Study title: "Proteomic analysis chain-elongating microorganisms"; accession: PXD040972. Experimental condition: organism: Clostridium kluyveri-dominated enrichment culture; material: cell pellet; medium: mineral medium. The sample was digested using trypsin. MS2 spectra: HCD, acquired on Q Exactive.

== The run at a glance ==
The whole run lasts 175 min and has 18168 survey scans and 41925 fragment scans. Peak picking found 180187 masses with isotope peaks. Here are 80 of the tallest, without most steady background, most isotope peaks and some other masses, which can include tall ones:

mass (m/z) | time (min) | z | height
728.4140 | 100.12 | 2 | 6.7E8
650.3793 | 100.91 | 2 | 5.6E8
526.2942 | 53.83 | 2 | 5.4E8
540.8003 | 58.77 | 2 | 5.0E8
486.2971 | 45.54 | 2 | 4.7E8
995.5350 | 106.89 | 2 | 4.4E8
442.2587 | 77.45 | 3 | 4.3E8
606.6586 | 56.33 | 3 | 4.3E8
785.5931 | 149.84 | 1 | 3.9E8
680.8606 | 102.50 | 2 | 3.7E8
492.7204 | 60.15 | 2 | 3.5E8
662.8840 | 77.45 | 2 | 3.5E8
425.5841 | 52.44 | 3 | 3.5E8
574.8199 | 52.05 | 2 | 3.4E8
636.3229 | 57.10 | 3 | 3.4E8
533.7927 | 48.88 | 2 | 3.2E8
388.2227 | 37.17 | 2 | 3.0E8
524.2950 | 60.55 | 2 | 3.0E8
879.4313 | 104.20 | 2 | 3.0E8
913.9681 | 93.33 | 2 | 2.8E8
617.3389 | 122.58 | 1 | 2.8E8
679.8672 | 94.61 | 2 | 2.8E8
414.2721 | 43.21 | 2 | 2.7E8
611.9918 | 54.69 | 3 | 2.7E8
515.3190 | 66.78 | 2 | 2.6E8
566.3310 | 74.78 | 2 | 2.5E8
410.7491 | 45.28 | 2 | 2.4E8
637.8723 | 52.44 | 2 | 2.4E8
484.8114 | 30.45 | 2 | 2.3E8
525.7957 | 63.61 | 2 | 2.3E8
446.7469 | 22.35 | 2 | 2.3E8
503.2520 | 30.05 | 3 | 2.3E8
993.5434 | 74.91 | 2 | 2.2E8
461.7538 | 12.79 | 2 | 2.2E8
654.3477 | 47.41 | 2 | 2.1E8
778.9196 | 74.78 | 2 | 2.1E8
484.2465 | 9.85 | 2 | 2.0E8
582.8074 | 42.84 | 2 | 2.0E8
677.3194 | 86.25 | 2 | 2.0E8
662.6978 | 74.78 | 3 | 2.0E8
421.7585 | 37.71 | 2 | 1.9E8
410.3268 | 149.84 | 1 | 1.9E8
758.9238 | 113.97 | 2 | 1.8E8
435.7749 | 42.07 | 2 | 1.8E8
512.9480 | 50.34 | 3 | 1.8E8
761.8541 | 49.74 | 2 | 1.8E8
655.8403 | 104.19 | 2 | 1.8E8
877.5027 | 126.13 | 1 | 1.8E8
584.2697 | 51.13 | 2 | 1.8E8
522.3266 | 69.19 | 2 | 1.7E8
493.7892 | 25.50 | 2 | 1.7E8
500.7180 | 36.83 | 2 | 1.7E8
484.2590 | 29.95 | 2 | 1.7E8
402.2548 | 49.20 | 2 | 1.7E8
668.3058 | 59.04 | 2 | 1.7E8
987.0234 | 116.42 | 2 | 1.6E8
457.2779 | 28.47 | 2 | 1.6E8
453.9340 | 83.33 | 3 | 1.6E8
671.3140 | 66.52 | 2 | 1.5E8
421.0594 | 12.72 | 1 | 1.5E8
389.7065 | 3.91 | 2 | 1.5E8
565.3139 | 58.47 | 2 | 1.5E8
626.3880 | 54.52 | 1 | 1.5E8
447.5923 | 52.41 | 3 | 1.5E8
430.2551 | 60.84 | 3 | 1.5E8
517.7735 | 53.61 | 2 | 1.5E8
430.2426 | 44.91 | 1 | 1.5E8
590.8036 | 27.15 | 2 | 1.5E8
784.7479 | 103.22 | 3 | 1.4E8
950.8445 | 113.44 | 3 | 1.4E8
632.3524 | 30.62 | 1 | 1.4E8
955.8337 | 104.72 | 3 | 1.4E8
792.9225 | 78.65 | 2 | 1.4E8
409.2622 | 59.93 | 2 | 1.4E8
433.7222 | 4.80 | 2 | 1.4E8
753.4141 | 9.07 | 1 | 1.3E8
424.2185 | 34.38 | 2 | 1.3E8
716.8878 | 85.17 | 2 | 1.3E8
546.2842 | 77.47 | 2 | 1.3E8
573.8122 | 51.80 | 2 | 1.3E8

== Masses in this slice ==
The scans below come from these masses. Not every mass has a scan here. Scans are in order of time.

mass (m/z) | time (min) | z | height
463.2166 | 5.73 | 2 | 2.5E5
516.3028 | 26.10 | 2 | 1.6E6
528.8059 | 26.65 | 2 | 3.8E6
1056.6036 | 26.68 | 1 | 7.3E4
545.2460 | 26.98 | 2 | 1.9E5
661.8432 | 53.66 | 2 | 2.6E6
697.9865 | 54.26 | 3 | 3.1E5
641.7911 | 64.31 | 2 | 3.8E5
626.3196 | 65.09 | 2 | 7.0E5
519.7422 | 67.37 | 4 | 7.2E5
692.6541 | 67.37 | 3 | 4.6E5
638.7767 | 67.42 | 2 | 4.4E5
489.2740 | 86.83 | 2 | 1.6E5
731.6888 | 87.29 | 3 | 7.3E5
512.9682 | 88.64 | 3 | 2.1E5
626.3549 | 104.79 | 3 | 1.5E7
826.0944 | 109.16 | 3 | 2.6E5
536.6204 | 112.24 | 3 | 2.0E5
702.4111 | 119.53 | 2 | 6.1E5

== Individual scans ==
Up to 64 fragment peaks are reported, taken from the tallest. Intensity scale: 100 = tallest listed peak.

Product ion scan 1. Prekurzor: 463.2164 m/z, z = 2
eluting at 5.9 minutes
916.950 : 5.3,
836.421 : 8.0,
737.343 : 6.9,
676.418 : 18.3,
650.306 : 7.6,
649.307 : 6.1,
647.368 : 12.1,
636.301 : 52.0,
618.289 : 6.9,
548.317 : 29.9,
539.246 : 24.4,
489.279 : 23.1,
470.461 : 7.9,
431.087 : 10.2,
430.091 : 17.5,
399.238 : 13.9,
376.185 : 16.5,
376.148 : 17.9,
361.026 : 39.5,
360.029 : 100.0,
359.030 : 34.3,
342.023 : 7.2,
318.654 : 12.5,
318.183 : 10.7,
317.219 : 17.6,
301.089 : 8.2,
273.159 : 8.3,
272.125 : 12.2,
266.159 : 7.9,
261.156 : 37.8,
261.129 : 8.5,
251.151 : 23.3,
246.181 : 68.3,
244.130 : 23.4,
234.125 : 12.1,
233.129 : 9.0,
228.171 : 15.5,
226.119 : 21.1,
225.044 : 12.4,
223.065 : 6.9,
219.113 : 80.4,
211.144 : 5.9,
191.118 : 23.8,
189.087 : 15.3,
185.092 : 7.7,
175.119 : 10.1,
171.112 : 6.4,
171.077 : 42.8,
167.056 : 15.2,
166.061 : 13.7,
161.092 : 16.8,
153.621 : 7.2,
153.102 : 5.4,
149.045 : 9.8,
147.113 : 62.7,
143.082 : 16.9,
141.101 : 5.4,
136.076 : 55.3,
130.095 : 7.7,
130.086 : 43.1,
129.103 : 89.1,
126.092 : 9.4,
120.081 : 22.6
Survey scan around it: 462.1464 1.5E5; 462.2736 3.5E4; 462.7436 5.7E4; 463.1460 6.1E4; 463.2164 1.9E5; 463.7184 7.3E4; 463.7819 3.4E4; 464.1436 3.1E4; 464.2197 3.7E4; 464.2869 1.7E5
Ranking: {"STTPYDNK": "99%"}
Ions assigned: {"129.103": "y1-H2O", "147.113": "y1", "136.076": "imm Y", "636.301": "y5", "130.086": "y1-NH3", "171.077": "b2-H2O", "261.156": "y2", "539.246": "y4", "244.130": "y2-NH3", "376.148": "PYD internal", "161.092": "a2", "376.185": "y3", "189.087": "b2", "318.654": "y5++", "272.125": "b3-H2O", "618.289": "y5-H2O", "737.343": "y6"}

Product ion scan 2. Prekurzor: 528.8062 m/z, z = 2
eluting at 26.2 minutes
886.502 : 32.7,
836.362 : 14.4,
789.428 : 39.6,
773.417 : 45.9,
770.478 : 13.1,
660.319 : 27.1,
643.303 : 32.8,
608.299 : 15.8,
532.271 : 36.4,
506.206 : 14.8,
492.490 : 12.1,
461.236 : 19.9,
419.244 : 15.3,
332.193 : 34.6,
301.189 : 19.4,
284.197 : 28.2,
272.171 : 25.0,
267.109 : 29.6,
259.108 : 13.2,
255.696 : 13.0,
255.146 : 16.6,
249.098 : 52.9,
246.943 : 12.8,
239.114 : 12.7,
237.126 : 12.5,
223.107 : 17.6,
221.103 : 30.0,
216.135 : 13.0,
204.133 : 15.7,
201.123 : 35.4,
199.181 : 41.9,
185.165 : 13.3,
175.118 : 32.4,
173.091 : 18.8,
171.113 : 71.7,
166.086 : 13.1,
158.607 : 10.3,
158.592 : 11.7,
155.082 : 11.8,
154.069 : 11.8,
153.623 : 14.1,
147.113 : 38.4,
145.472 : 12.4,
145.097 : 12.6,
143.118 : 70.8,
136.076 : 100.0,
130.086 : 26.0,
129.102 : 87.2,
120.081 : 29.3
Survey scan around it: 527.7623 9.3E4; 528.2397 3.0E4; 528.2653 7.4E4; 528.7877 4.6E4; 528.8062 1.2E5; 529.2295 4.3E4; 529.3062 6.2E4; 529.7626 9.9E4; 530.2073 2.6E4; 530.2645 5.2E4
Ranking: {"AVILQAEGQK": "99%"}
Ions assigned: {"129.102": "y1-H2O", "171.113": "b2", "143.118": "a2", "773.417": "y7", "147.113": "y1", "532.271": "y5", "332.193": "y3", "643.303": "y6-NH3", "886.502": "y8", "284.197": "b3", "130.086": "y1-NH3", "461.236": "y4"}

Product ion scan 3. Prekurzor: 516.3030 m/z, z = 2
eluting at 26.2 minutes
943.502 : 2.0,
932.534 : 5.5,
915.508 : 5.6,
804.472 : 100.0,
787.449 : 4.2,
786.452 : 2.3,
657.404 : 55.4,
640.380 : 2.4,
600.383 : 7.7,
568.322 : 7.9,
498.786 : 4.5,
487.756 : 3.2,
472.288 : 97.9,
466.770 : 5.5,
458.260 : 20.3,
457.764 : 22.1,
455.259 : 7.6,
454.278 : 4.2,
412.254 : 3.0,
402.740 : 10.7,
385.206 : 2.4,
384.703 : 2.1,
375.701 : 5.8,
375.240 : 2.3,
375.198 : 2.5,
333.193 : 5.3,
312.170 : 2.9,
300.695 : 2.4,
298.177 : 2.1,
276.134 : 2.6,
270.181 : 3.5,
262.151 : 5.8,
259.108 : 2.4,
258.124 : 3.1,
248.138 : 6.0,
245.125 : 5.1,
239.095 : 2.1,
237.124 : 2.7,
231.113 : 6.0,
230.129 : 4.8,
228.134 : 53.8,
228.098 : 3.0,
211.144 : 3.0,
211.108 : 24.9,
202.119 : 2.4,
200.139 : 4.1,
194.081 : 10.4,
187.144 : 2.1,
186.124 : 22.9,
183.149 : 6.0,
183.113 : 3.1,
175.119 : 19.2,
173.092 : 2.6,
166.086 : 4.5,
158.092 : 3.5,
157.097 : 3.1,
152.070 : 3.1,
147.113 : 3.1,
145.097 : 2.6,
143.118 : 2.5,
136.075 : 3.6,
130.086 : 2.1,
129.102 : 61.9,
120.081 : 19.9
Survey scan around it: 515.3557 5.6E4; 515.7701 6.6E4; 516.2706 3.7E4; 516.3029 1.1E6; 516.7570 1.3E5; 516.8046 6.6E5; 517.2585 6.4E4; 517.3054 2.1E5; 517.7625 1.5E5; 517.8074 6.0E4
Ranking: {"VQFGKPISR": "99%"}
Ions assigned: {"804.472": "y7", "472.288": "y4", "657.404": "y6", "228.134": "b2", "211.108": "b2-NH3", "186.124": "GK internal", "457.764": "y8-H2O++", "458.260": "y8-NH3++", "120.081": "imm F", "175.119": "y1", "402.740": "y7++", "600.383": "y5", "455.259": "y4-NH3", "183.149": "PI-CO internal", "248.138": "QF-CO internal", "262.151": "y2", "915.508": "y8-NH3", "932.534": "y8", "466.770": "y8++", "333.193": "FGK internal", "245.125": "y2-NH3", "454.278": "y4-H2O", "787.449": "y7-NH3", "200.139": "a2", "158.092": "y1-NH3", "211.144": "PI internal", "276.134": "QF internal", "375.198": "b3", "640.380": "y6-NH3", "300.695": "y5++", "375.240": "y3", "298.177": "PIS internal"}

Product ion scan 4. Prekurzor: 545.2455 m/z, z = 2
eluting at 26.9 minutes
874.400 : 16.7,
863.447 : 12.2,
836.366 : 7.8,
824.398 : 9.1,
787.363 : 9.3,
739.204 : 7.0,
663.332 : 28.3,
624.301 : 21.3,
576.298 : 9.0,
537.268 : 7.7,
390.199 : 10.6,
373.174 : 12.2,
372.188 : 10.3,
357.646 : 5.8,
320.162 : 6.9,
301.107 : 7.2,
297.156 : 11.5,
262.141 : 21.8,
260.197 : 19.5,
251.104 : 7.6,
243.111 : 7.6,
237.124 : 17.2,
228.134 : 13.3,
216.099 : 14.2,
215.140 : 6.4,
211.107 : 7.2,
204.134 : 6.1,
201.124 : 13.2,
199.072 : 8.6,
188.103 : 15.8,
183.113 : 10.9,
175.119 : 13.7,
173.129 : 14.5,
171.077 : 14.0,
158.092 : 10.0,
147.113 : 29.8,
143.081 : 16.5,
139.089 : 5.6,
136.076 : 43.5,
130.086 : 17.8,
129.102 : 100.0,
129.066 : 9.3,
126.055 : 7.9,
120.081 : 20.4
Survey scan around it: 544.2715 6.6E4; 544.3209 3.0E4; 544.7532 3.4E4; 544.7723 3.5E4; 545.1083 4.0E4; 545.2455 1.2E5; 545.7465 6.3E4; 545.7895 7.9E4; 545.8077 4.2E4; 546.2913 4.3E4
Ranking: {"NTSYSFQDK": "99%"}
Ions assigned: {"129.102": "y1-H2O", "136.076": "imm Y", "147.113": "y1", "262.141": "y2", "624.301": "y5", "120.081": "imm F", "130.086": "y1-NH3", "874.400": "y7", "188.103": "a2", "216.099": "b2", "373.174": "y3-NH3", "390.199": "y3", "372.188": "y3-H2O", "787.363": "y6", "199.072": "b2-NH3", "537.268": "y4"}

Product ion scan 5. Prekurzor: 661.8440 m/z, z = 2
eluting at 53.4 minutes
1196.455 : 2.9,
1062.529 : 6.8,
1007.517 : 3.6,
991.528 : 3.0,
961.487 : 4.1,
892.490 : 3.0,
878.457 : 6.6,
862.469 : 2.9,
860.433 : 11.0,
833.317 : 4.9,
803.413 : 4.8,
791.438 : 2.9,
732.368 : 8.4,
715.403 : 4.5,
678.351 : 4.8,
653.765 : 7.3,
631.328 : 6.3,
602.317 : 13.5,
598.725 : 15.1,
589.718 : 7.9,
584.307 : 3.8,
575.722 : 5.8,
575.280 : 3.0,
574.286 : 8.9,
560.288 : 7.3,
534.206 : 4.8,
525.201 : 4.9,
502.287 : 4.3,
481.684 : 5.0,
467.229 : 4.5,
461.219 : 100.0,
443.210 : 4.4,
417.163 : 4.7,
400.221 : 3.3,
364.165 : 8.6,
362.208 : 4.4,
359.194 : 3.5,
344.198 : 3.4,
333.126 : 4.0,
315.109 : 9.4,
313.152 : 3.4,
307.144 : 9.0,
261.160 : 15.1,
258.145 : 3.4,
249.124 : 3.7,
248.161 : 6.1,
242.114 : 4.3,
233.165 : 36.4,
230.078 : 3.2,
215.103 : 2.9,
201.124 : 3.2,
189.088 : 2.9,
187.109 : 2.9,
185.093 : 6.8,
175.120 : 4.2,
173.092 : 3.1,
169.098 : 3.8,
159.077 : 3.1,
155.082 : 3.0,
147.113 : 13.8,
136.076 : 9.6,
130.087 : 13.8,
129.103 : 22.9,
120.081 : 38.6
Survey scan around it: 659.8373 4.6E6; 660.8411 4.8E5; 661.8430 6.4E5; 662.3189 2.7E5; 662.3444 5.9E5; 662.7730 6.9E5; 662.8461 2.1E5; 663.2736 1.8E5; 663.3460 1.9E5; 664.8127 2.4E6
Ranking: {"LFTTGATAVPGC[Carbamidomethyl]K": "99%"}
Ions assigned: {"461.219": "y4", "120.081": "imm F", "233.165": "a2", "129.103": "y1-H2O", "261.160": "b2", "130.087": "y1-NH3", "147.113": "y1", "860.433": "y9", "307.144": "y2", "364.165": "y3", "732.368": "y7", "560.288": "y5", "1062.529": "y11", "631.328": "y6", "803.413": "y8", "362.208": "b3", "443.210": "y4-H2O", "961.487": "y10", "249.124": "FT internal", "344.198": "b3-H2O", "159.077": "TG internal", "173.092": "AT internal", "155.082": "PG internal", "862.469": "b9"}

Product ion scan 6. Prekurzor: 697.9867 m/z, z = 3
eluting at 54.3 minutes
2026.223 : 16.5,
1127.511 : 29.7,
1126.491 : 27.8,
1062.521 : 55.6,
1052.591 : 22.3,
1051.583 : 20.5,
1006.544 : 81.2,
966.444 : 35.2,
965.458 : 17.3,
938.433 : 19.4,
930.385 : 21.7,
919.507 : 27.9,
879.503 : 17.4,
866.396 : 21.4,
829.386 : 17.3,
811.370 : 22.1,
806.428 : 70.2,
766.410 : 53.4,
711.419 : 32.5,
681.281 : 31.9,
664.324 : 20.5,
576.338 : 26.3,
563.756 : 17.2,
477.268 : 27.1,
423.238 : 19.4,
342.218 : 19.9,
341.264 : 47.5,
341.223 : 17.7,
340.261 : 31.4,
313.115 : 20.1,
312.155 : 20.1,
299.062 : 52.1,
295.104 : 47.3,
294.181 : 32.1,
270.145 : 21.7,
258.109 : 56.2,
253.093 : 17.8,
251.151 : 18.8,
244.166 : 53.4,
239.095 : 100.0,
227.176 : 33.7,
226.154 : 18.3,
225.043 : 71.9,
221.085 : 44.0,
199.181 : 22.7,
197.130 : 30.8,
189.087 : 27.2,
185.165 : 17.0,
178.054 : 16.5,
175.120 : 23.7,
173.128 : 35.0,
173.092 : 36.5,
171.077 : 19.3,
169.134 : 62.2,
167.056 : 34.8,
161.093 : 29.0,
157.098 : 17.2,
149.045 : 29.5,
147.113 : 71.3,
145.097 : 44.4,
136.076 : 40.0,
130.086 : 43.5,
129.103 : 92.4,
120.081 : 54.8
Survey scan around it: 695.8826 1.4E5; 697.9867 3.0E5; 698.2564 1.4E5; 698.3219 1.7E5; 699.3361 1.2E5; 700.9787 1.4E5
Ranking: {"ATLHDGSFHPVDSSEM[Oxidation]AFK": "90%"}
Ions assigned: {"129.103": "y1-H2O", "147.113": "y1", "120.081": "imm F", "145.097": "a2", "130.086": "y1-NH3", "173.092": "b2", "966.444": "b9", "294.181": "y2", "811.370": "b8-H2O", "930.385": "y8", "423.238": "b4", "965.458": "y9-CH4SO", "829.386": "b8", "563.756": "y10++"}

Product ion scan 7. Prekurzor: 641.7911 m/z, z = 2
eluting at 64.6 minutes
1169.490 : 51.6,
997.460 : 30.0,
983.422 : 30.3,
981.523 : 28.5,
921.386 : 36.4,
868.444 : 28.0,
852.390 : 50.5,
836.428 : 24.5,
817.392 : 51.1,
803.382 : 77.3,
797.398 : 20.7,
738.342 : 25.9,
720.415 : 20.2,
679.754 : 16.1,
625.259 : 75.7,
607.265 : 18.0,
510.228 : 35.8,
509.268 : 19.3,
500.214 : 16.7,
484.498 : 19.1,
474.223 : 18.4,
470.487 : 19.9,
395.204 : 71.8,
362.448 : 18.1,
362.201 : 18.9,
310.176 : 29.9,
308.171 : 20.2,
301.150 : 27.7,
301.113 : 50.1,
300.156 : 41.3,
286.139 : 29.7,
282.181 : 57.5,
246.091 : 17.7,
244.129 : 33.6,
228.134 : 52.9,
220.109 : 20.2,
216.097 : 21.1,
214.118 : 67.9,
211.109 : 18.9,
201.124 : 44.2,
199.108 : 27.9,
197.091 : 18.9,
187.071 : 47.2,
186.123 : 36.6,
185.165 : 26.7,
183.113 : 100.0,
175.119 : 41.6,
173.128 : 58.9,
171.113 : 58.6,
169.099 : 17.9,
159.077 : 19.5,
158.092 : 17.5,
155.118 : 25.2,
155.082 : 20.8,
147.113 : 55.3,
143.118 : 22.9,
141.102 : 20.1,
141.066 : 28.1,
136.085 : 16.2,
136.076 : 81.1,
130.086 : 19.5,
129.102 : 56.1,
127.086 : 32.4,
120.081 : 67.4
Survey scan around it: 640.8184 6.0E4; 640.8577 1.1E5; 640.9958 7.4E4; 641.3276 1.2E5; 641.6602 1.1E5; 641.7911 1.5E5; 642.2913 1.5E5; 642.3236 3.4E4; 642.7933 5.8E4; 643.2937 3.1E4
Ranking: {"IGEMNIDDYGR": "99%"}
Ions assigned: {"136.076": "imm Y", "625.259": "y5", "395.204": "y3", "171.113": "b2", "1169.490": "y10", "852.390": "y7", "175.119": "y1", "300.156": "b3", "510.228": "y4", "983.422": "y8", "738.342": "y6", "143.118": "a2", "158.092": "y1-NH3"}

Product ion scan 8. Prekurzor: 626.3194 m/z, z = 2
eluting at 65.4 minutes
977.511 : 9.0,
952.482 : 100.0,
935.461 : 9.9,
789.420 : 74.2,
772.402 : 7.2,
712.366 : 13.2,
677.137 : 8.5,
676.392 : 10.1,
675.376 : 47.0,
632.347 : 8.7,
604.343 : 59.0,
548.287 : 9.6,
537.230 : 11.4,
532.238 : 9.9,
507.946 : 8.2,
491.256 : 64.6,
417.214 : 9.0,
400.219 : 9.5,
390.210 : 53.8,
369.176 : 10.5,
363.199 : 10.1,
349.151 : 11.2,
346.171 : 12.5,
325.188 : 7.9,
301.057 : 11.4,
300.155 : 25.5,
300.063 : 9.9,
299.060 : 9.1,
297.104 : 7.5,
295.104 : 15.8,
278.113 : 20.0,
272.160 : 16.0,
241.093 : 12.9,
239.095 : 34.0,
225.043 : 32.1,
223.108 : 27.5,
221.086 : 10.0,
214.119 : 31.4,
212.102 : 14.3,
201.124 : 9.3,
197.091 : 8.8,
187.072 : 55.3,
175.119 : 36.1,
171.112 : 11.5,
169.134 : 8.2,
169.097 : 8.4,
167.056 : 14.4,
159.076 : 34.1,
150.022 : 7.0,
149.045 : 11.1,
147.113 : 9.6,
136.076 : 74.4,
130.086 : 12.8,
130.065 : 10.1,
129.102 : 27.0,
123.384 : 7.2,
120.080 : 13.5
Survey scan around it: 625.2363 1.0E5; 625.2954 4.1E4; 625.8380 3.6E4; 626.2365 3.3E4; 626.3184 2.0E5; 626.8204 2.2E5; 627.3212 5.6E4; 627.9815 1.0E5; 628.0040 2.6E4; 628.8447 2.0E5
Ranking: {"DAIYNALGASTR": "99%"}
Ions assigned: {"952.482": "y9", "136.076": "imm Y", "789.420": "y8", "491.256": "y5", "604.343": "y6", "187.072": "b2", "675.376": "y7", "175.119": "y1", "159.076": "a2", "300.155": "b3", "278.113": "YN internal", "272.160": "a3", "346.171": "y3-NH3", "171.112": "LG internal", "349.151": "YNA internal", "363.199": "y3", "935.461": "y9-NH3"}

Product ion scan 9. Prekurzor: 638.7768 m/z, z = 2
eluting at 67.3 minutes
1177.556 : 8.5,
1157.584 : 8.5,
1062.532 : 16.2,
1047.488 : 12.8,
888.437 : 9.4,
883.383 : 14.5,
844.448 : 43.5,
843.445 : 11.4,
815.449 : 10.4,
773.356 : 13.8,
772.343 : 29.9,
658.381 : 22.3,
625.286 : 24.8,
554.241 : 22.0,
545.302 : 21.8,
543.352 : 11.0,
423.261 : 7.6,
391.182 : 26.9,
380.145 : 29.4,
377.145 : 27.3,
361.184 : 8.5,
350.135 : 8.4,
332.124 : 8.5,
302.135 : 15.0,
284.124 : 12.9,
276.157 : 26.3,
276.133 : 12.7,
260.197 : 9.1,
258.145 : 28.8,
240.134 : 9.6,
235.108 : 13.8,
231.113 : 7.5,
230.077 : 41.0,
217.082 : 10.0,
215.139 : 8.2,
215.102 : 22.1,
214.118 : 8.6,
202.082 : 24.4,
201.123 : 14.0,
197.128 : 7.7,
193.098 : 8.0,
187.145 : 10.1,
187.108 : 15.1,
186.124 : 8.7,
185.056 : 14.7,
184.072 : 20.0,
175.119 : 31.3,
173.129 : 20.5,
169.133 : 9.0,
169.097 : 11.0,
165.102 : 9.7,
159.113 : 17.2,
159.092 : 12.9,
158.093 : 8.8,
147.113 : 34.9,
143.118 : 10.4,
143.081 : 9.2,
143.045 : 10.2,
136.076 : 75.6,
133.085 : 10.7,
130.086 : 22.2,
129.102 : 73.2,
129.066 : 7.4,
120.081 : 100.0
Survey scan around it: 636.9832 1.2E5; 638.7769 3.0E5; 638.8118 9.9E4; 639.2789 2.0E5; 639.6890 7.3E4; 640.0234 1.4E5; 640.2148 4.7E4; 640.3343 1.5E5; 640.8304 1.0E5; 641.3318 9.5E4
Ranking: {"NDFQFAYDEK": "99%"}
Ions assigned: {"120.081": "imm F", "136.076": "imm Y", "129.102": "y1-H2O", "230.077": "b2", "147.113": "y1", "772.343": "y6", "258.145": "y2-H2O", "377.145": "b3", "391.182": "y3", "276.157": "y2", "625.286": "y5", "202.082": "a2", "130.086": "y1-NH3", "554.241": "y4", "883.383": "y7-NH3", "235.108": "AY internal", "1047.488": "y8", "276.133": "FQ internal", "350.135": "AYD internal"}

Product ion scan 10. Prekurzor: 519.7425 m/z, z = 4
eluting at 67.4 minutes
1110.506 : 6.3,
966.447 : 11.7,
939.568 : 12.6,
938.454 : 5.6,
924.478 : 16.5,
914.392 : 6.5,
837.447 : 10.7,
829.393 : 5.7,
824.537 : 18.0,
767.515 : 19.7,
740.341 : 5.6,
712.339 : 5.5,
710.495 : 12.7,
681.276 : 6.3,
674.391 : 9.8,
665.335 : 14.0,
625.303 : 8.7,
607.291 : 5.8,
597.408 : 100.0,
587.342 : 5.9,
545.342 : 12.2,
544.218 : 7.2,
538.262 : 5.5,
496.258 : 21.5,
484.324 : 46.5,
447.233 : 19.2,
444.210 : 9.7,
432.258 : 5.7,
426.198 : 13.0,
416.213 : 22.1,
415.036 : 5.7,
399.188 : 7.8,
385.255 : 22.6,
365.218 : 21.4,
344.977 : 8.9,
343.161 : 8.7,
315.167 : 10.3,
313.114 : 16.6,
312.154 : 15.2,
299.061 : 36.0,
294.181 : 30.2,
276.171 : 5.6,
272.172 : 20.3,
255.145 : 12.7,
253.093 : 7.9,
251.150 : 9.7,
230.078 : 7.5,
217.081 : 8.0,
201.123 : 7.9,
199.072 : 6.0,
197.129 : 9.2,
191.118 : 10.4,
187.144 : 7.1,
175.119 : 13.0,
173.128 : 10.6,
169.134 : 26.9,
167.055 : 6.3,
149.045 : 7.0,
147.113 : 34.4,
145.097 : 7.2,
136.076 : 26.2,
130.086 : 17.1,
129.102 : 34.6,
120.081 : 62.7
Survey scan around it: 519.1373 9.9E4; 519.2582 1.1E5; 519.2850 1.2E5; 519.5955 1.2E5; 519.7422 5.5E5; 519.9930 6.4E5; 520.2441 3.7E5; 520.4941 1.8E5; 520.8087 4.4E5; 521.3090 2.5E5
Relative to scan 6, the neutral mass is about 16.00 Da lighter. Recurring here: scan 6's b8, b9, y1 and y2. Moved by the same mass: that scan's y8 to 914.392.
Ranking: {"ATLHDGSFHPVDSSEMAFK": "99%"}
Ions assigned: {"120.081": "imm F", "129.102": "y1-H2O", "147.113": "y1", "294.181": "y2", "496.258": "y4", "365.218": "y3", "130.086": "y1-NH3", "312.154": "PVD internal", "966.447": "b9", "625.303": "y5", "399.188": "PVDS internal", "145.097": "a2", "914.392": "y8", "1110.506": "y10", "607.291": "y5-H2O", "829.393": "b8", "938.454": "a9", "276.171": "y2-H2O", "712.339": "y6", "538.262": "b5"}

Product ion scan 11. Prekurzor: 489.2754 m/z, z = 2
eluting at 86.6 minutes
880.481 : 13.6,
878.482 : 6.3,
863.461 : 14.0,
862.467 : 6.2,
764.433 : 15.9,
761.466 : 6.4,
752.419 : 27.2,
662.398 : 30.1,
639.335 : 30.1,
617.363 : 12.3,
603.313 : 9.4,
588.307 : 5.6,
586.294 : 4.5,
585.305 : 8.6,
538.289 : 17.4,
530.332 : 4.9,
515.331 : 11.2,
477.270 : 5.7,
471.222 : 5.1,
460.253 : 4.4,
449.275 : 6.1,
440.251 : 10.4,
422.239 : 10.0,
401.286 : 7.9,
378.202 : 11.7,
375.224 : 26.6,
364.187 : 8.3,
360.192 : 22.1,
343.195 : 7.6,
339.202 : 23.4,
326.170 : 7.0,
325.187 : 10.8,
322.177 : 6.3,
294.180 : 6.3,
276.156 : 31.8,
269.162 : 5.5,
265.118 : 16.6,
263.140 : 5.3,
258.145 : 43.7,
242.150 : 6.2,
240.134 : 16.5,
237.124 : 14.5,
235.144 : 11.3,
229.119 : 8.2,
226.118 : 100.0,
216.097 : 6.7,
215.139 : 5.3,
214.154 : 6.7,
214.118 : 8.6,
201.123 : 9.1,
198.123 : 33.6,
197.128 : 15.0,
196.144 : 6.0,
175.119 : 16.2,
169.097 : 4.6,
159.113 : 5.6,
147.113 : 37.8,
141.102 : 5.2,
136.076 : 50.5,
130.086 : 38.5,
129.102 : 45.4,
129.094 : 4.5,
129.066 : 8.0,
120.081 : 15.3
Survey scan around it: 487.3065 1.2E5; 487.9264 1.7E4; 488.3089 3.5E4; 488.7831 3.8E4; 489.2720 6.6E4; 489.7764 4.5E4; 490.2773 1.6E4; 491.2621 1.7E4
Ranking: {"VNFSELLR": "90%"}
Ions assigned: {"175.119": "y1", "764.433": "y6", "120.081": "imm F", "617.363": "y5", "214.118": "b2", "401.286": "y3", "878.482": "y7", "530.332": "y4"}

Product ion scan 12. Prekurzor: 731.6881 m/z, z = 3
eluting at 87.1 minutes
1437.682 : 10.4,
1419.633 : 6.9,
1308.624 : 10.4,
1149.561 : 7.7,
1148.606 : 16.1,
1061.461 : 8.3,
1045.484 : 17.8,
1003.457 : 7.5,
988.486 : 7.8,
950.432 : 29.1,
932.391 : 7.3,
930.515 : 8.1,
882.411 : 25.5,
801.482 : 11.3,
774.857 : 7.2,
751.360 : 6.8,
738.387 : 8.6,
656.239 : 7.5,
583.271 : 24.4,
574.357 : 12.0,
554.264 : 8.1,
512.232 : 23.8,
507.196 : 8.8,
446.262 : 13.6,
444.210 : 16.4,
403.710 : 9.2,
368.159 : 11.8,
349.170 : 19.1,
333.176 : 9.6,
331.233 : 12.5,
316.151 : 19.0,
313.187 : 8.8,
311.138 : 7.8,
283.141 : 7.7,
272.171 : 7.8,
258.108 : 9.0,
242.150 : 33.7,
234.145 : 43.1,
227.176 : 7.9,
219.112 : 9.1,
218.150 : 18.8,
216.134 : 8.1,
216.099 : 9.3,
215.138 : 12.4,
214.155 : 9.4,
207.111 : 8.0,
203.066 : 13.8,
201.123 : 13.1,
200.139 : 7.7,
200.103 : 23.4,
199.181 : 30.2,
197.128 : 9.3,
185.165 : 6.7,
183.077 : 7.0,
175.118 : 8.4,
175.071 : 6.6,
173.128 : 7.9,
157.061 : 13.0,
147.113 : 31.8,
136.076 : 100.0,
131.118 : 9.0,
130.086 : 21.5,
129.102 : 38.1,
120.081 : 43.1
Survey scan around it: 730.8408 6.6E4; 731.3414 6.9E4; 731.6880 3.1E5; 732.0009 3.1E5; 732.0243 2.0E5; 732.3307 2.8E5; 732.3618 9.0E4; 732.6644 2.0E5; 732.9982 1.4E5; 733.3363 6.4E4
Ranking: {"SDIQIAQEC[Carbamidomethyl]SMENIKDIAK": "99%"}
Ions assigned: {"129.102": "y1-H2O", "147.113": "y1", "130.086": "y1-NH3", "316.151": "b3", "218.150": "y2", "444.210": "b4", "1148.606": "y10", "203.066": "b2", "446.262": "y4", "201.123": "y2-NH3", "331.233": "y3", "574.357": "y5", "801.482": "y7", "1437.682": "y12", "1308.624": "y11", "313.187": "QIA internal", "738.387": "b7-H2O", "930.515": "y8", "200.139": "y2-H2O", "774.857": "y13-NH3++", "175.071": "a2"}

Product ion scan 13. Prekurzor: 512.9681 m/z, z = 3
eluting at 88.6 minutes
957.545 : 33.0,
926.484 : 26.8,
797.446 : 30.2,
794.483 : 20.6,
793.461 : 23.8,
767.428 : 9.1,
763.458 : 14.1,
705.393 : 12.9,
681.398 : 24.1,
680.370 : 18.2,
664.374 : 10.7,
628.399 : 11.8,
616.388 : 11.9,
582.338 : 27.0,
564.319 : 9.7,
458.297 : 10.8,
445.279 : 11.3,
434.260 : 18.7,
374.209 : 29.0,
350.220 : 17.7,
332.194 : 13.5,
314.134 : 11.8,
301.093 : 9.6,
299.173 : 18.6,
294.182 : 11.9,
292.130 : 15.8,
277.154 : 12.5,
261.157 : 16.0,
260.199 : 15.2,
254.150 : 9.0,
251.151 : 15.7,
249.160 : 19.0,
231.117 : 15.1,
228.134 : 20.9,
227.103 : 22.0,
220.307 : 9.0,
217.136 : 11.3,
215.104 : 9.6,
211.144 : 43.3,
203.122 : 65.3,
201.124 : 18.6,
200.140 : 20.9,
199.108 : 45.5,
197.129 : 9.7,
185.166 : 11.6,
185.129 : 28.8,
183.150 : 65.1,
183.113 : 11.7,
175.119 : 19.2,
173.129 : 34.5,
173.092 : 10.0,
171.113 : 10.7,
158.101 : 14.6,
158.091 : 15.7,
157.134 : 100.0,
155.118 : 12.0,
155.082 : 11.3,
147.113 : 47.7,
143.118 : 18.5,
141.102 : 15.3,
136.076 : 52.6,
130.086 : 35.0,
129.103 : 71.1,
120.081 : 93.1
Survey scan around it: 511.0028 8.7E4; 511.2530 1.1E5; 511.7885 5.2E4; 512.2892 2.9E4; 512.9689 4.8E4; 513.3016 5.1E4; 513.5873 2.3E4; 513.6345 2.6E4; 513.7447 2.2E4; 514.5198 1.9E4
Ranking: {"ALNAPLYIVHLANK": "99%"}
Ions assigned: {"157.134": "a2", "129.103": "y1-H2O", "136.076": "imm Y", "147.113": "y1", "130.086": "y1-NH3", "374.209": "PLY internal", "185.129": "b2", "582.338": "y5", "299.173": "b3", "350.220": "IVH internal", "261.157": "y2", "332.194": "y3", "445.279": "y4", "664.374": "y6-NH3"}

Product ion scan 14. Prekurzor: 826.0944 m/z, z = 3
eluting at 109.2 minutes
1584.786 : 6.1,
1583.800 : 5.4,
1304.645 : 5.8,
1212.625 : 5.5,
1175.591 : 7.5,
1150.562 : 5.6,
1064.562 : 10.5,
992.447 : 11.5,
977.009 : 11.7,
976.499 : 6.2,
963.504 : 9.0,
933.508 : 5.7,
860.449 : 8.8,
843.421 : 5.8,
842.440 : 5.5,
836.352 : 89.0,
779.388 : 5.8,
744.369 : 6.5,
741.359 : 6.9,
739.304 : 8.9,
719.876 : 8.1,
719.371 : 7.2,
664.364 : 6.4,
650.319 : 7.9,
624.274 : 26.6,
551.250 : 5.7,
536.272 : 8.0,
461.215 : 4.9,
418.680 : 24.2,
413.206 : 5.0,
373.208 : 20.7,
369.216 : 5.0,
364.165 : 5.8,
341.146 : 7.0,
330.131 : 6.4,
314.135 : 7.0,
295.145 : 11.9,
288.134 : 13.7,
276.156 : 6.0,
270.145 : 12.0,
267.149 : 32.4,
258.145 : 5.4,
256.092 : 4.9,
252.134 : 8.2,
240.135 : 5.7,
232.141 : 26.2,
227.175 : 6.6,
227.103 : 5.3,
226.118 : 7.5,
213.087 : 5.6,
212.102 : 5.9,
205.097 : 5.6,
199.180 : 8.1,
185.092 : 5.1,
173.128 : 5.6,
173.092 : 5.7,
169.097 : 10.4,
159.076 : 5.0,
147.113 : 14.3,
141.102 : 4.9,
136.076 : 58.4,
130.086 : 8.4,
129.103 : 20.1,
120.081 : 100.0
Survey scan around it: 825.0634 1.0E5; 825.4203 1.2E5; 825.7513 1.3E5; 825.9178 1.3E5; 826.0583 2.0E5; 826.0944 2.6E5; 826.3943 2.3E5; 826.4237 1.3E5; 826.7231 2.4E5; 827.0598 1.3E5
Ranking: {"FFGTAPATVYENLTAIDKYPEK selected as M+1": "85%"}
Ions assigned: {"120.081": "imm F", "136.076": "imm Y", "267.149": "a2", "373.208": "y3", "129.103": "y1-H2O", "147.113": "y1", "270.145": "TAP internal", "295.145": "b2", "977.009": "y17++ iso1", "1064.562": "y9", "963.504": "y8", "130.086": "y1-NH3", "252.134": "TAP-H2O internal", "536.272": "y4", "664.364": "y5", "976.499": "y17++", "276.156": "y2", "779.388": "y6", "240.135": "APA internal", "258.145": "y2-H2O", "1583.800": "b15", "369.216": "PATV internal"}

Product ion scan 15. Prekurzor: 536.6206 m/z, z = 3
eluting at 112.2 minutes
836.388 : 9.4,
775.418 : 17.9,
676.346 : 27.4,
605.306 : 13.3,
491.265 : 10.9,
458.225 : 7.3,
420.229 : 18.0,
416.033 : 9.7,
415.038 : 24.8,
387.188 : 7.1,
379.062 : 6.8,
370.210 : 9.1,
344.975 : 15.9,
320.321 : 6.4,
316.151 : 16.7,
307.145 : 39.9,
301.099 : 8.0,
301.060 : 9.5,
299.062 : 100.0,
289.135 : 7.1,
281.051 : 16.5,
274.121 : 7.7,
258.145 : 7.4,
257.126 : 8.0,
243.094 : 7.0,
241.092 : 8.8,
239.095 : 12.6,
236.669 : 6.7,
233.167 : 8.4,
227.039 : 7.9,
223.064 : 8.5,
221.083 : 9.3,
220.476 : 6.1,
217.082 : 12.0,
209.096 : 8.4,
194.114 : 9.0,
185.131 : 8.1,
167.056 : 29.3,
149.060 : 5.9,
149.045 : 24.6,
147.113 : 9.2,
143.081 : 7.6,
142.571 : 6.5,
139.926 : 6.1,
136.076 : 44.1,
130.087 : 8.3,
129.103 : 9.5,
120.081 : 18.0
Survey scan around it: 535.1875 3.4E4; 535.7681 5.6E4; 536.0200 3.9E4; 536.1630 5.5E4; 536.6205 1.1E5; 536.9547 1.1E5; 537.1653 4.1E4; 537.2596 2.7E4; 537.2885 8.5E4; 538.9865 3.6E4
Ranking: {"AASEVLYVVANALC[Carbamidomethyl]K": "99%"}
Ions assigned: {"136.076": "imm Y", "307.145": "y2", "676.346": "y6", "420.229": "y3", "775.418": "y7", "316.151": "SEV internal", "605.306": "y5", "491.265": "y4", "129.103": "y1-H2O", "147.113": "y1", "370.210": "ANAL internal", "130.087": "y1-NH3", "257.126": "ANA internal", "143.081": "b2", "458.225": "b5", "289.135": "y2-H2O", "387.188": "ASEV internal"}

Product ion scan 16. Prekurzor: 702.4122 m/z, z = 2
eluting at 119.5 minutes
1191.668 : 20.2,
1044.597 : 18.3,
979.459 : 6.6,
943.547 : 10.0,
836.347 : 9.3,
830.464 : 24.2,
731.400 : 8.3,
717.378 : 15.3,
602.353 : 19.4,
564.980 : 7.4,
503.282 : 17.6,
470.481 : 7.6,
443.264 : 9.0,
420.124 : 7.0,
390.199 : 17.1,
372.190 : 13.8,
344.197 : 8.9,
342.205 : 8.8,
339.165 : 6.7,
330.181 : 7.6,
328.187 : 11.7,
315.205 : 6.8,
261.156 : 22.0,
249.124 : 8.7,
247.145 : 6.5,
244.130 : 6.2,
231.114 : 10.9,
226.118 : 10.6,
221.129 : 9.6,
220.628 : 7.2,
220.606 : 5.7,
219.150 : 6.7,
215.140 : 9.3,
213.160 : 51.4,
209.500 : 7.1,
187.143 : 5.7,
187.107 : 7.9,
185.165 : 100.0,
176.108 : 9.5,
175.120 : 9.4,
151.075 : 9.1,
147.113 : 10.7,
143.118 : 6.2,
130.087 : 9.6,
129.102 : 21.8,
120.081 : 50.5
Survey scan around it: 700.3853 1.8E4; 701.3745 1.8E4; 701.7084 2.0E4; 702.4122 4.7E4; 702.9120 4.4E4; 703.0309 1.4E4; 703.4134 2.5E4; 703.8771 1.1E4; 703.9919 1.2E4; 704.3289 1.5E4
Ranking: {"IVFTLLDVLENK": "99%"}
Ions assigned: {"185.165": "a2", "213.160": "b2", "120.081": "imm F", "830.464": "y7", "261.156": "y2", "129.102": "y1-H2O", "1191.668": "y10", "602.353": "y5", "1044.597": "y9", "503.282": "y4", "390.199": "y3", "717.378": "y6", "372.190": "y3-H2O", "328.187": "LDV internal", "231.114": "FT-H2O internal", "147.113": "y1", "943.547": "y8", "130.087": "y1-NH3", "221.129": "FT-CO internal", "215.140": "TL internal", "443.264": "b4-H2O", "342.205": "LLD internal", "249.124": "FT internal", "219.150": "VF-CO internal", "247.145": "VF internal", "244.130": "y2-NH3", "187.143": "TL-CO internal"}

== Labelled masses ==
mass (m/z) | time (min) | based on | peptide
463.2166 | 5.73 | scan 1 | STTPYDNK
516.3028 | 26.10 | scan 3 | VQFGKPISR
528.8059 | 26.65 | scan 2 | AVILQAEGQK
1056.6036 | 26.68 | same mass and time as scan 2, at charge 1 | AVILQAEGQK
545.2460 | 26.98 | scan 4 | NTSYSFQDK
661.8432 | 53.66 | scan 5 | LFTTGATAVPGC[Carbamidomethyl]K
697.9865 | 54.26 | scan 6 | ATLHDGSFHPVDSSEM[Oxidation]AFK
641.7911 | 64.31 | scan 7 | IGEMNIDDYGR
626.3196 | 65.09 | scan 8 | DAIYNALGASTR
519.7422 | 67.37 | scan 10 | ATLHDGSFHPVDSSEMAFK
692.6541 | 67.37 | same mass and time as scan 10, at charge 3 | ATLHDGSFHPVDSSEMAFK
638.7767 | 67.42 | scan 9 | NDFQFAYDEK
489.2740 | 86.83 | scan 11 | VNFSELLR
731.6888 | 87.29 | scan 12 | SDIQIAQEC[Carbamidomethyl]SMENIKDIAK
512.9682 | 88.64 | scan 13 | ALNAPLYIVHLANK
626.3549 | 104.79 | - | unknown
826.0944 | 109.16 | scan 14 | FFGTAPATVYENLTAIDKYPEK selected as M+1
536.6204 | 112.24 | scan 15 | AASEVLYVVANALC[Carbamidomethyl]K
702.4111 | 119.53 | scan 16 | IVFTLLDVLENK